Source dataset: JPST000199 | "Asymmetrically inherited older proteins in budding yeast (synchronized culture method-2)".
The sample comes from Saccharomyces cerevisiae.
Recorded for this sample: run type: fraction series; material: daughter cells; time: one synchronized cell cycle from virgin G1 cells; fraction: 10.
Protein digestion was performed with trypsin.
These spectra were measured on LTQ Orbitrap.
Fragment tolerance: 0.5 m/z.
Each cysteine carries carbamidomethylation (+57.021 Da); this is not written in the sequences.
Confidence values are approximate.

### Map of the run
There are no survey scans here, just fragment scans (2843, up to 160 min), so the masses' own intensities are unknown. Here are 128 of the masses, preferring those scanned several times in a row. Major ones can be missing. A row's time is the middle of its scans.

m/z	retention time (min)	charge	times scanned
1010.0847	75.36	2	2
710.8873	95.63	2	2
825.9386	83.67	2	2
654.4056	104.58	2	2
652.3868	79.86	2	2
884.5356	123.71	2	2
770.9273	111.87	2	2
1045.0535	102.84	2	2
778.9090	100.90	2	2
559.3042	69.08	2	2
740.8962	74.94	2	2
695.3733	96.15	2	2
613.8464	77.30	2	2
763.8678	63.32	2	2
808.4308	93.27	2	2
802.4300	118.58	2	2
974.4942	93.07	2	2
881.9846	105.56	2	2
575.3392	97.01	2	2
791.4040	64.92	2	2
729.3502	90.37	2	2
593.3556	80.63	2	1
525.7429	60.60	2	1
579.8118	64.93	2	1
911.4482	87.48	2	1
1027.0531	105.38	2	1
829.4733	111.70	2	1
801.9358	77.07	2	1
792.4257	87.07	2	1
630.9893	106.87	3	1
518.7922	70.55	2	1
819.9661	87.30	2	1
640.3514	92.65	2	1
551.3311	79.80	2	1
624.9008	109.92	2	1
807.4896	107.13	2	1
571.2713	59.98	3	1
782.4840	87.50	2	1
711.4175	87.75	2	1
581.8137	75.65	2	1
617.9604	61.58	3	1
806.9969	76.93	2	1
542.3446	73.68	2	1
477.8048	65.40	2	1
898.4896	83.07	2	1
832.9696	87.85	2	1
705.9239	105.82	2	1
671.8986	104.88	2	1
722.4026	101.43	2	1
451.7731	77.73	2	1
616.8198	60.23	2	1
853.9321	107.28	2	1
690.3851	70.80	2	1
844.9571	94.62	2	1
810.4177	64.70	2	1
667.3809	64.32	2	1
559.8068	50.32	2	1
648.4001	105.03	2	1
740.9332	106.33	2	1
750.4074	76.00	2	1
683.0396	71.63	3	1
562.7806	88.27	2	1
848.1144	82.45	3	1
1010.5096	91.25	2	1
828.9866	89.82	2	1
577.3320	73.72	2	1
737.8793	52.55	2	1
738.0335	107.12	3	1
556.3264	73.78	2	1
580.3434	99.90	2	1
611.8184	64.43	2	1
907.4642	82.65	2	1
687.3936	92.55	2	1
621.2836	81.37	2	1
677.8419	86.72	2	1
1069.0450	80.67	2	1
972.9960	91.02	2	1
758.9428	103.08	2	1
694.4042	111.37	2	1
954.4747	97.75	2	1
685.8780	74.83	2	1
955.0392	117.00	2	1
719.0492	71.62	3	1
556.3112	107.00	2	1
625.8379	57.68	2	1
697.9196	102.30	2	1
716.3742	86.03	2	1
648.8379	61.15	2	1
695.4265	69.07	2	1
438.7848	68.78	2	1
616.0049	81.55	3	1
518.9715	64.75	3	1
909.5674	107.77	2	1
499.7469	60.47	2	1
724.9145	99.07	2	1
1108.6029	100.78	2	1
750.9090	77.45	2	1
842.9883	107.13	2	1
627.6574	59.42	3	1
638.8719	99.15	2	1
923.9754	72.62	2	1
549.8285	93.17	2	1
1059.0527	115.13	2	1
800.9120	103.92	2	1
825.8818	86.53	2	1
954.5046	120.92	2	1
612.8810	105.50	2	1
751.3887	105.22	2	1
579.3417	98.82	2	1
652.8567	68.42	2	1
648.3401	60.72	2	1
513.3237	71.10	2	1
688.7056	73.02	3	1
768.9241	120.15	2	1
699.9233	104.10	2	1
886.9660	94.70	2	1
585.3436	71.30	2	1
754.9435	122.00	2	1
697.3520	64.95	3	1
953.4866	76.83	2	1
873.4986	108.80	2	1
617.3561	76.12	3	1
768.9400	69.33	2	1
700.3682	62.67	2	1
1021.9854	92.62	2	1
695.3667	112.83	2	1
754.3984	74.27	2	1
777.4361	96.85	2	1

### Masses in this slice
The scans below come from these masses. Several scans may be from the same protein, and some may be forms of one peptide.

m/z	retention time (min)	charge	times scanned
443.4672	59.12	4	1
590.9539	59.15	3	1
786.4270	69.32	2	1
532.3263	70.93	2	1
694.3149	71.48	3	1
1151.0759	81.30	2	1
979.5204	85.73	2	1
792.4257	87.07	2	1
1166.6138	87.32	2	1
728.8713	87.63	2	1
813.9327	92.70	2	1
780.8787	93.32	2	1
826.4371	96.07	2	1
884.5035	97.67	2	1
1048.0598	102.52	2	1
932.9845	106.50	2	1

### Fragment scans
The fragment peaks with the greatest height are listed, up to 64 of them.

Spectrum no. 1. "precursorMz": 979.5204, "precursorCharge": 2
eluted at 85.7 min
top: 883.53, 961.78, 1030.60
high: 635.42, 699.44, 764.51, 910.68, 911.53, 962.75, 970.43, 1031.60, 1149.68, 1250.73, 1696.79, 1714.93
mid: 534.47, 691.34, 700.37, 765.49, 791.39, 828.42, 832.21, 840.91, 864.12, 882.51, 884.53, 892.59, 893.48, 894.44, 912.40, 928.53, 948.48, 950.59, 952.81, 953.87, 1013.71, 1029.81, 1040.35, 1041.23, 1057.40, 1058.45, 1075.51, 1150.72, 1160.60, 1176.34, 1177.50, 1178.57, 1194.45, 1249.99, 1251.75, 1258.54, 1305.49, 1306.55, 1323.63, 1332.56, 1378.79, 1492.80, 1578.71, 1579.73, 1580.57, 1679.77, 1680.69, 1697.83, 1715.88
Peak labels: 534.47 y5, 1149.68 y10, 1250.73 y11 +T, 1378.79 y12 +Q, 1492.80 y13 +N, 1579.73 y14 +S, 840.91 y15(2+) +T, 691.34 b6-NH3, 791.39 b7-H2O, 1578.71 b14-NH3, 970.43 precursor-H2O(2+), 1150.72 y10 M+1, 1251.75 y11 M+1, 1580.57 y14 M+1
Assignment: YNTSNQTLFLEIGNLPK[Label:13C(6)]
Certainty: 65%
Also possible: anything else 35%
Source protein: Essential protein involved in intracellular protein transport (USO1, A6ZXR7), if the peptide is right

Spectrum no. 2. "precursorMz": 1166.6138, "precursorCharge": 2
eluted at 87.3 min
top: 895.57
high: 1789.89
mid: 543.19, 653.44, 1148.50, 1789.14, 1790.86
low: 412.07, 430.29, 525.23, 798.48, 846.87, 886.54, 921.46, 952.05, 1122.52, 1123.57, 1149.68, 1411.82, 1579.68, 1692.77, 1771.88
Peak labels: 1692.77 y16, 1789.89 y17 +P, 895.57 y17(2+), 952.05 y18(2+) +I, 430.29 b5, 543.19 b6 +I, 921.46 b10, 1579.68 b17, 1771.88 y17-H2O, 1148.50 a13
Assignment: SSAIAIPPPSPASSTNTPNLFEK[Label:13C(6)]
Certainty: 90%
Also possible: -
Source protein: Protein SDS24 (SDS24, P38314)

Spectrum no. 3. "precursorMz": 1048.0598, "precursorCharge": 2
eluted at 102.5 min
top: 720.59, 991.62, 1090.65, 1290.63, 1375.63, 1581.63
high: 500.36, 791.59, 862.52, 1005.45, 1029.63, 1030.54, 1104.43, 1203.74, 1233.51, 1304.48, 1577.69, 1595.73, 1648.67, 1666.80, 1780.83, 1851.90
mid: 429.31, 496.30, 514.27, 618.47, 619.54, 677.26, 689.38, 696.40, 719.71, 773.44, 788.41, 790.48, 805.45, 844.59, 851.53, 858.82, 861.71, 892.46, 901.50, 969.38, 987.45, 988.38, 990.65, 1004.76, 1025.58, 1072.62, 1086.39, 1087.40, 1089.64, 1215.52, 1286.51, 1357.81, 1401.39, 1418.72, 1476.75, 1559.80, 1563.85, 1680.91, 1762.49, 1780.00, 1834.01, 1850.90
Peak labels: 619.54 y6, 720.59 y7 +T, 862.52 y9 +AA, 991.62 y10 +E, 1090.65 y11 +V, 1203.74 y12 +I, 1290.63 y13 +S, 1418.72 y14 +Q, 1581.63 y15 +Y, 1680.91 y16 +V, 1004.76 y19(2+) +QAQ, 514.27 b5, 677.26 b6 +Y, 805.45 b7 +Q, 892.46 b8 +S, 1005.45 b9 +I, 1104.43 b10 +V, 1233.51 b11 +E, 1304.48 b12 +A, 1375.63 b13 +A, 1476.75 b14 +T, 773.44 y8-H2O, 844.59 y9-H2O, 1072.62 y11-H2O, 1563.85 y15-H2O, 788.41 b7-NH3, 987.45 b9-H2O, 1086.39 b10-H2O, 1215.52 b11-H2O, 1286.51 b12-H2O, 1357.81 b13-H2O, 496.30 b5-H2O or y10(2+), 791.59 y8 or y15(2+), 1087.40 b10-H2O M+1
Assignment: SQAQVYQSIVEAATLANAPK[Label:13C(6)]
Certainty: 99%
Also possible: -
Source protein: General negative regulator of transcription subunit 1 (CDC39, P25655)

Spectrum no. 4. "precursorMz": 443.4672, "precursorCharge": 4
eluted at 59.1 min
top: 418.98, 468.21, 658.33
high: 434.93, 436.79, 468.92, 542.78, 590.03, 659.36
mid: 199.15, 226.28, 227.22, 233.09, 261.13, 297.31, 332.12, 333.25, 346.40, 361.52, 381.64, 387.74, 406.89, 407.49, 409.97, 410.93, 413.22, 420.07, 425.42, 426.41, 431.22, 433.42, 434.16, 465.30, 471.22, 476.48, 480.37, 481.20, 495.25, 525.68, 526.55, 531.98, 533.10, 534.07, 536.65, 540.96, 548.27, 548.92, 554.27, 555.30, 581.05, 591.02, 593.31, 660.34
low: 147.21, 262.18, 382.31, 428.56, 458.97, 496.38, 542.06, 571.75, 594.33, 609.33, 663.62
Peak labels: 147.21 y1 +K, 333.25 y3 +AD, 593.31 y5 +FI, 297.31 y5(2+), 418.98 y7(2+) +DK, 476.48 y8(2+) +D, 540.96 y9(2+) +E, 609.33 y10(2+) +H, 554.27 b4, 346.40 b5(2+) +H, 410.93 b6(2+) +E, 468.21 b7(2+) +D, 525.68 b8(2+) +D, 590.03 b9(2+) +K, 555.30 b4 M+1, 594.33 y5 M+1
Assignment: RSYFHEDDKFIADK
Certainty: 99%
Also possible: -
Source protein: Triosephosphate isomerase (TPI1, P00942)

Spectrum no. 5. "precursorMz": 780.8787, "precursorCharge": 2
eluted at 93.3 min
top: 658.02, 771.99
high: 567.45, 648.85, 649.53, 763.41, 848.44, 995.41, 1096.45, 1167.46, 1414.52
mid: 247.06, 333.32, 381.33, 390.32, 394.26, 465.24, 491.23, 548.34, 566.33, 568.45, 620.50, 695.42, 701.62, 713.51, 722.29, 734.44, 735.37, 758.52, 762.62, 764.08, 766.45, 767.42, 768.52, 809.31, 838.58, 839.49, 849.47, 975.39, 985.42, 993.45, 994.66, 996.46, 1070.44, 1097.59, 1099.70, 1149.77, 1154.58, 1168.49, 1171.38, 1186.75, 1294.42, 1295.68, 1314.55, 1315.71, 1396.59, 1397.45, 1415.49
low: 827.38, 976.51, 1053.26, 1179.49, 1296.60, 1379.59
Peak labels: 333.32 y2 +WK, 390.32 y3 +G, 491.23 y4 +T, 734.44 y6 +NE, 848.44 y7 +N, 995.41 y8 +F, 1096.45 y9 +T, 1167.46 y10 +A, 1314.55 y11 +F, 658.02 y11(2+), 247.06 b2 +FV, 394.26 b3 +F, 465.24 b4 +A, 566.33 b5 +T, 827.38 b7 +FN, 1070.44 b9 +NE, 1171.38 b10 +T, 1414.52 b12 +GW, 648.85 y11-H2O(2+), 548.34 b5-H2O, 695.42 b6-H2O, 809.31 b7-H2O, 1154.58 b10-NH3, 771.99 precursor-H2O(2+), 735.37 y6 M+1, 849.47 y7 M+1, 996.46 y8 M+1, 1097.59 y9 M+1, 1168.49 y10 M+1, 1315.71 y11 M+1, 1415.49 b12 M+1
Assignment: FVFATFNNETGWK
Certainty: 99%
Also possible: -
Source protein: Choline transporter (HNM1, P19807)

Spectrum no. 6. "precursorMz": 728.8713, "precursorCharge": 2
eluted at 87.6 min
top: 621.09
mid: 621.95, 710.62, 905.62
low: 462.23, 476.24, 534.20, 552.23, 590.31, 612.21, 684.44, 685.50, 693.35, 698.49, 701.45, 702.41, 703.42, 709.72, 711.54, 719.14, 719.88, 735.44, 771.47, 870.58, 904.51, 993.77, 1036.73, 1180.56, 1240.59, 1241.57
Peak labels: 709.72 y5, 905.62 y7 +PV, 1180.56 y10 +GSM, 534.20 b5-H2O, 719.88 precursor-H2O(2+)
Assignment: FEGSMPVLQTWR[Label:13C(6)]
Certainty: 75%
Also possible: anything else 25%
Source protein: Phosphoglycerate mutase 3 (GPM3, Q12326), if the peptide is right

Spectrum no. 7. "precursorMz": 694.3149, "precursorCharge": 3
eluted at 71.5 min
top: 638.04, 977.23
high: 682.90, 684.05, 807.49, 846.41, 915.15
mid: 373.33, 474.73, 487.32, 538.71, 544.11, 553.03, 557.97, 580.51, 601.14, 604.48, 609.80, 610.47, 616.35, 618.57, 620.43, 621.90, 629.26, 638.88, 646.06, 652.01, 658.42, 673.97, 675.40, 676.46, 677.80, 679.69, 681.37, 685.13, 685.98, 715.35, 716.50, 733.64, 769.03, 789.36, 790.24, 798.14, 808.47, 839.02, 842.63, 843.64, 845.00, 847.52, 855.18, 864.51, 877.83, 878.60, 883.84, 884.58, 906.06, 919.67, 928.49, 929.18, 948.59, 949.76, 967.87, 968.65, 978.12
Peak labels: 373.33 y3 +PEK, 487.32 y4 +N, 616.35 y5 +E, 715.35 y6 +V, 846.41 y7 +M, 557.97 y9(2+) +HM, 638.04 y10(2+) +C, 769.03 y12(2+) +FD, 842.63 y13(2+) +F, 877.83 y14(2+) +A, 928.49 y15(2+) +T, 977.23 y16(2+) +P, 807.49 b7, 553.03 b9(2+) +CH, 618.57 b10(2+) +M, 733.64 b12(2+) +MV, 798.14 b13(2+) +E, 855.18 b14(2+) +N, 967.87 b16(2+) or y16-H2O(2+), 716.50 y6 M+1, 808.47 b7 M+1, 847.52 y7 M+1
Assignment: KPTAFFDCHMMVENPEK
Certainty: 99%
Also possible: -
Source protein: Ribulose-phosphate 3-epimerase (RPE1, P46969)

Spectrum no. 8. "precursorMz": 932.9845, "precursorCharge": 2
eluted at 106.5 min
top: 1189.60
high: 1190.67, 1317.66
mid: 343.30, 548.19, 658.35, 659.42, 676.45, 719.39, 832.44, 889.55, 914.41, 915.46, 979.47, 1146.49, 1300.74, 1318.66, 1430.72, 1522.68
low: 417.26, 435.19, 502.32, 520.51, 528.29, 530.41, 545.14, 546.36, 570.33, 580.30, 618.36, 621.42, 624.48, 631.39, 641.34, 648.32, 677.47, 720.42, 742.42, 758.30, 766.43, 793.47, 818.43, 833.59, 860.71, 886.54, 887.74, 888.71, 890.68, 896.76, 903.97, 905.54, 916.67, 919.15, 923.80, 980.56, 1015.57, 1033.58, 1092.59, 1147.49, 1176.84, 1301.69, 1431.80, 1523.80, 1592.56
Peak labels: 343.30 y3 +PAR, 618.36 y5 +CD, 719.39 y6 +T, 832.44 y7 +I, 979.47 y8 +F, 1092.59 y9 +L, 1189.60 y10 +P, 1317.66 y11 +Q, 1430.72 y12 +L, 766.43 y13(2+) +T, 435.19 b4, 548.19 b5 +L, 676.45 b6 +Q, 886.54 b8 +PL, 1033.58 b9 +F, 1146.49 b10 +I, 1522.68 b13 +TCD, 1300.74 y11-NH3, 417.26 b4-H2O, 530.41 b5-H2O, 658.35 b6-H2O, 1015.57 b9-H2O, 520.51 a5, 648.32 a6, 677.47 b6 M+1, 720.42 y6 M+1, 833.59 y7 M+1, 980.56 y8 M+1, 1147.49 b10 M+1, 1190.67 y10 M+1, 1301.69 y11-NH3 M+1, 1318.66 y11 M+1, 1431.80 y12 M+1, 1523.80 b13 M+1
Assignment: YGITLQPLFITCDPAR
Certainty: 99%
Also possible: -
Source protein: Protein SCO1, mitochondrial (SCO1, P23833)

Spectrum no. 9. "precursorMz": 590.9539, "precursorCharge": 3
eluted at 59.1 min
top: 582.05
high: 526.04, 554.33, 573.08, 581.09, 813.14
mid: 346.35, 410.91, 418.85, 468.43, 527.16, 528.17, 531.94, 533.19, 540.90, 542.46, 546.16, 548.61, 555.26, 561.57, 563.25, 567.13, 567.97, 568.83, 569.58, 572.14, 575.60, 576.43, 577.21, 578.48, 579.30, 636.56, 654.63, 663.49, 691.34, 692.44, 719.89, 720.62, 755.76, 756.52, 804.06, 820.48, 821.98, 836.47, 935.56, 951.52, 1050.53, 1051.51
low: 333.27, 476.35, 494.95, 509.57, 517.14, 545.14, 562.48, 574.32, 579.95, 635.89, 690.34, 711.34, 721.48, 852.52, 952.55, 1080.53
The same neutral mass as scan 4, at another charge and at about the same time. Shared peaks include that scan's b5(2+), b6(2+), b7(2+), b8(2+), y3, y7(2+), y8(2+) and y9(2+).
Peak labels: 333.27 y3 +ADK, 836.47 y7, 418.85 y7(2+), 951.52 y8 +D, 476.35 y8(2+), 1080.53 y9 +E, 540.90 y9(2+), 554.33 b4, 691.34 b5 +H, 346.35 b5(2+), 820.48 b6 +E, 410.91 b6(2+), 935.56 b7 +D, 468.43 b7(2+), 1050.53 b8 +D, 526.04 b8(2+), 663.49 b10(2+) +KF, 719.89 b11(2+) +I, 813.14 b13(2+) +AD, 542.46 b13(3+), 581.09 b9-H2O(2+), 804.06 b13-H2O(2+), 555.26 b4 M+1, 692.44 b5 M+1, 952.55 y8 M+1, 1051.51 b8 M+1
Assignment: RSYFHEDDKFIADK
Certainty: 99%
Also possible: -
Source protein: Triosephosphate isomerase (TPI1, P00942)

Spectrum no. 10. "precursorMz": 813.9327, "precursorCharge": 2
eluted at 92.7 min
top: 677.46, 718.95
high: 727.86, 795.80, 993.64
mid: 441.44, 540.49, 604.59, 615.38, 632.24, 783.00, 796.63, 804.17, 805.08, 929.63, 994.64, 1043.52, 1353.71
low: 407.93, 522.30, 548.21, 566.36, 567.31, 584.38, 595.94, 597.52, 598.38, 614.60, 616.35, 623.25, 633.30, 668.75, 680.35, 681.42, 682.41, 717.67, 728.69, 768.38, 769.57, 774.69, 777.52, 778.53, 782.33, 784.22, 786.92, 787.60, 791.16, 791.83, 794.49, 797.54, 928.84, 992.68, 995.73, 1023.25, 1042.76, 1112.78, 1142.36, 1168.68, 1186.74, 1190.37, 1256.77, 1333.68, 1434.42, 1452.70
Peak labels: 441.44 y3 +FLR[Label:13C(6)], 604.59 y4 +Y, 929.63 y7 +DPI, 1043.52 y8 +N, 1256.77 y10 +NV, 1353.71 y11 +P, 677.46 y11(2+), 727.86 y12(2+) +T, 778.53 y13(2+) +T, 584.38 b6, 1186.74 b11, 1333.68 b12 +F, 718.95 y12-H2O(2+), 566.36 b6-H2O, 1168.68 b11-H2O, 805.08 precursor-H2O(2+)
Assignment: ATTPNVNDPIYFLR[Label:13C(6)]
Certainty: 99%
Also possible: -
Source protein: Sec sixty-one protein homolog (SSH1, P38353)

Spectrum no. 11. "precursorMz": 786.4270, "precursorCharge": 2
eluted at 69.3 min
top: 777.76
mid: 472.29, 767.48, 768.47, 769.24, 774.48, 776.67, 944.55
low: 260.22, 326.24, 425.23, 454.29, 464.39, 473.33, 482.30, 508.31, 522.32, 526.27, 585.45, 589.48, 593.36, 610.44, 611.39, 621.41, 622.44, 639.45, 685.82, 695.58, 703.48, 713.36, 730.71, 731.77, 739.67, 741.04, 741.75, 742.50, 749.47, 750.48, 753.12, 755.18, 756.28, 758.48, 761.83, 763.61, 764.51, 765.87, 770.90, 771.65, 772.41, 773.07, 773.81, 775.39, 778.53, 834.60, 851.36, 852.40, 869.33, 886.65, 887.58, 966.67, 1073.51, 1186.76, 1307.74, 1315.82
Peak labels: 589.48 y5, 703.48 y6 +N, 774.48 y7 +A, 944.55 y9 +GI, 1073.51 y10 +E, 1315.82 y12 +EL, 610.44 b5-H2O, 611.39 b5-NH3, 777.76 precursor-H2O(2+), 775.39 y7 M+1
Assignment: QKELEGIANPIMTK
Certainty: 99%
Also possible: -
Source protein: Heat shock protein SSA3 (SSA3, P09435)

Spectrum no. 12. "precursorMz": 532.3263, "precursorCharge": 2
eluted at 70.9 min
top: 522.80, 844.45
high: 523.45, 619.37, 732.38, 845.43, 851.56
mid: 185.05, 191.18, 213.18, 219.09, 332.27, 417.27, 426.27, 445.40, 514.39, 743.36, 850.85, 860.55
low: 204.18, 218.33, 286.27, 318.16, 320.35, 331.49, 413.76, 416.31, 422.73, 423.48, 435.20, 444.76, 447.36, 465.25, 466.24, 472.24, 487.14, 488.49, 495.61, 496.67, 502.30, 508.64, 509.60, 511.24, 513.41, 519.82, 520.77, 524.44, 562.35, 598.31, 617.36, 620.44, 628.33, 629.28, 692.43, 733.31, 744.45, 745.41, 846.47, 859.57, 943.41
Peak labels: 204.18 y2 +GK, 619.37 y6, 219.09 b2 +FA, 445.40 b4 +LI, 860.55 b8, 628.33 b6-NH3, 191.18 a2, 417.27 a4, 332.27 y3 or b3, 732.38 b7 or y7, 523.45 precursor-H2O(2+), 620.44 y6 M+1, 629.28 b6-NH3 M+1
Assignment: FALIISSKGK
Certainty: 85%
Also possible: anything else 15%
Source protein: Putative uncharacterized membrane protein IRC2 (IRC2, A0A023PXB5)

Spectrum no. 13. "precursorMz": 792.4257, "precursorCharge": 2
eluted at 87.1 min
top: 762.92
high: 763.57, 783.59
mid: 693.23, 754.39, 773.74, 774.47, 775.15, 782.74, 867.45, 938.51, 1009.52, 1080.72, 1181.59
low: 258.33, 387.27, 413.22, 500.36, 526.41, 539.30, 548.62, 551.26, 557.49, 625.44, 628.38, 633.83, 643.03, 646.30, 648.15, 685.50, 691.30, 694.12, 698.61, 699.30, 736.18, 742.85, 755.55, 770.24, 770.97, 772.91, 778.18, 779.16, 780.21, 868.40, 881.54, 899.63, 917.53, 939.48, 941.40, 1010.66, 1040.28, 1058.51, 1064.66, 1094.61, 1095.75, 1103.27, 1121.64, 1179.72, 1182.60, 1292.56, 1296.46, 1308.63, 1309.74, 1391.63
Peak labels: 413.22 y3 +HEK, 526.41 y4 +L, 625.44 y5 +V, 754.39 y6 +E, 867.45 y7 +I, 938.51 y8 +A, 1009.52 y9 +A, 1080.72 y10 +A, 1181.59 y11 +T, 646.30 b7, 1058.51 b11, 1308.63 b13 +LH, 628.38 b7-H2O, 699.30 b8-H2O, 783.59 precursor-H2O(2+), 755.55 y6 M+1, 868.40 y7 M+1, 939.48 y8 M+1, 1010.66 y9 M+1, 1182.60 y11 M+1, 1309.74 b13 M+1
Assignment: TGMLTAAAIEVLHEK
Certainty: 99%
Also possible: -
Source protein: Hydroxymethylpyrimidine/phosphomethylpyrimidine kinase THI20 (THI20, Q08224)

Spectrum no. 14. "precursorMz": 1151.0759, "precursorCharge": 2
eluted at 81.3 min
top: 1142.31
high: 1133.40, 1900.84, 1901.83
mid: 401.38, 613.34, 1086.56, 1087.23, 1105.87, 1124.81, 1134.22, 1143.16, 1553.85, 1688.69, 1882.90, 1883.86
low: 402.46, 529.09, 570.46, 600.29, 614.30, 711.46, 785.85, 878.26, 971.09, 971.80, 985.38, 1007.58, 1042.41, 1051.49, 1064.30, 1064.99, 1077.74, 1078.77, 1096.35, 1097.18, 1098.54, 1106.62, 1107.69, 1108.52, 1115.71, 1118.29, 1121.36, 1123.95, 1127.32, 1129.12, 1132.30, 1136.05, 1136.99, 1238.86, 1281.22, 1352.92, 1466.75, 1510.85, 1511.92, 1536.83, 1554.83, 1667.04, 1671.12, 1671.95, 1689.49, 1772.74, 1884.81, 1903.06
Peak labels: 401.38 y3 +IIR, 613.34 y5 +PD, 1124.81 y10, 785.85 y15(2+), 971.09 y18(2+) +WAI, 1086.56 y20(2+) +AC, 1688.69 b16, 1900.84 b18 +PD, 1106.62 y10-H2O, 1107.69 y10-NH3, 1466.75 y14-NH3, 1553.85 y15-NH3, 600.29 b5-H2O, 985.38 b9-H2O, 1882.90 b18-H2O, 1883.86 b18-NH3, 1142.31 precursor-H2O(2+), 402.46 y3 M+1, 614.30 y5 M+1, 1108.52 y10-NH3 M+1, 1554.83 y15-NH3 M+1, 1884.81 b18-NH3 M+1, 1901.83 b18 M+1
Assignment: EACWAISNASSGGLQRPDIIR
Certainty: 99%
Also possible: -
Source protein: Importin subunit alpha (SRP1, Q02821)

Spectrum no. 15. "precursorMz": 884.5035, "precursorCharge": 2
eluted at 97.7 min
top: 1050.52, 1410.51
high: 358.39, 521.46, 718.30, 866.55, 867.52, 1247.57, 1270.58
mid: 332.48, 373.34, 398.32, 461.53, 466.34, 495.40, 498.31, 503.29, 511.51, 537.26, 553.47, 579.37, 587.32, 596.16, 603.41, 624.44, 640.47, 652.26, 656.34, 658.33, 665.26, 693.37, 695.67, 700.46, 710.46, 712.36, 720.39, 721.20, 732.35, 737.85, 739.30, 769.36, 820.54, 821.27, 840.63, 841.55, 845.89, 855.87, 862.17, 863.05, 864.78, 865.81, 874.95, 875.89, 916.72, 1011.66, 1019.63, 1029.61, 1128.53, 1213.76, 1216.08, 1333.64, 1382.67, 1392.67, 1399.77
Peak labels: no ion series assigned
Assignment: no confident match

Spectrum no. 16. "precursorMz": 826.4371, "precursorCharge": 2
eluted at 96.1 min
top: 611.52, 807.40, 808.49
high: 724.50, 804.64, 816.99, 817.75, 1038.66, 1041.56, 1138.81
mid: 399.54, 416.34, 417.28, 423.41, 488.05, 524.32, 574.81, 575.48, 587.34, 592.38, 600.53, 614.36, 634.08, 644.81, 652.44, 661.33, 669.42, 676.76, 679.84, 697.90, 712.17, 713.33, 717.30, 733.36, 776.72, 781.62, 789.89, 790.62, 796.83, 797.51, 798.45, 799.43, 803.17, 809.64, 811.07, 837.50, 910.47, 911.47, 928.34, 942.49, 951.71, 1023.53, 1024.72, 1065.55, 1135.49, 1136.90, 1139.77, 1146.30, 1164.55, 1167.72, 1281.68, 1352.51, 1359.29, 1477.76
Peak labels: 423.41 y3 +FTR, 524.32 y4 +T, 611.52 y5 +S, 724.50 y6 +I, 837.50 y7 +I, 951.71 y8 +N, 1038.66 y9 +S, 1167.72 y10 +E, 1281.68 y11 +N, 733.36 y13(2+) +LA, 614.36 b6, 1041.56 b10, 1477.76 b14, 797.51 b8-H2O, 798.45 b8-NH3, 910.47 b9-H2O, 1023.53 b10-H2O, 816.99 precursor-H2O(2+)
Assignment: SVLANESNIISTFTR
Certainty: 99%
Also possible: -
Source protein: Transcriptional regulatory protein RXT2 (RXT2, P38255)

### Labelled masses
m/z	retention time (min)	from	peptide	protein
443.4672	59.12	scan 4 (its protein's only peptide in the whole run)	RSYFHEDDKFIADK	TPI1 (rests on one peptide)
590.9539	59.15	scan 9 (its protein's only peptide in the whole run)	RSYFHEDDKFIADK	TPI1 (rests on one peptide)
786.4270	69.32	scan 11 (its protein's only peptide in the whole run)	QKELEGIANPIMTK	SSA3 (rests on one peptide)
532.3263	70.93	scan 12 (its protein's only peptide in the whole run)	FALIISSKGK	IRC2 (rests on one peptide)
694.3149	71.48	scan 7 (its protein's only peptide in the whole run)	KPTAFFDCHMMVENPEK	RPE1 (rests on one peptide)
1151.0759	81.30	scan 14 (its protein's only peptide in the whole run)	EACWAISNASSGGLQRPDIIR	SRP1 (rests on one peptide)
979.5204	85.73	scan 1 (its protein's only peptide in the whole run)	YNTSNQTLFLEIGNLPK[Label:13C(6)] (uncertain)	USO1, if the peptide is right (rests on one peptide)
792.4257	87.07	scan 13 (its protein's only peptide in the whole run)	TGMLTAAAIEVLHEK	THI20 (rests on one peptide)
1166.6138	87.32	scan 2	SSAIAIPPPSPASSTNTPNLFEK[Label:13C(6)]	SDS24
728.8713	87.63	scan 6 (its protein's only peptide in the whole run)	FEGSMPVLQTWR[Label:13C(6)] (uncertain)	GPM3, if the peptide is right (rests on one peptide)
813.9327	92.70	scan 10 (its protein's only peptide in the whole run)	ATTPNVNDPIYFLR[Label:13C(6)]	SSH1 (rests on one peptide)
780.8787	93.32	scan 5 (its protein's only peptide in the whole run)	FVFATFNNETGWK	HNM1 (rests on one peptide)
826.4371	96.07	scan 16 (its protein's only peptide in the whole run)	SVLANESNIISTFTR	RXT2 (rests on one peptide)
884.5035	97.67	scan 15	not assigned	-
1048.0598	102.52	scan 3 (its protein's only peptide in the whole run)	SQAQVYQSIVEAATLANAPK[Label:13C(6)]	CDC39 (rests on one peptide)
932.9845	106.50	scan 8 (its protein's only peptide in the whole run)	YGITLQPLFITCDPAR	SCO1 (rests on one peptide)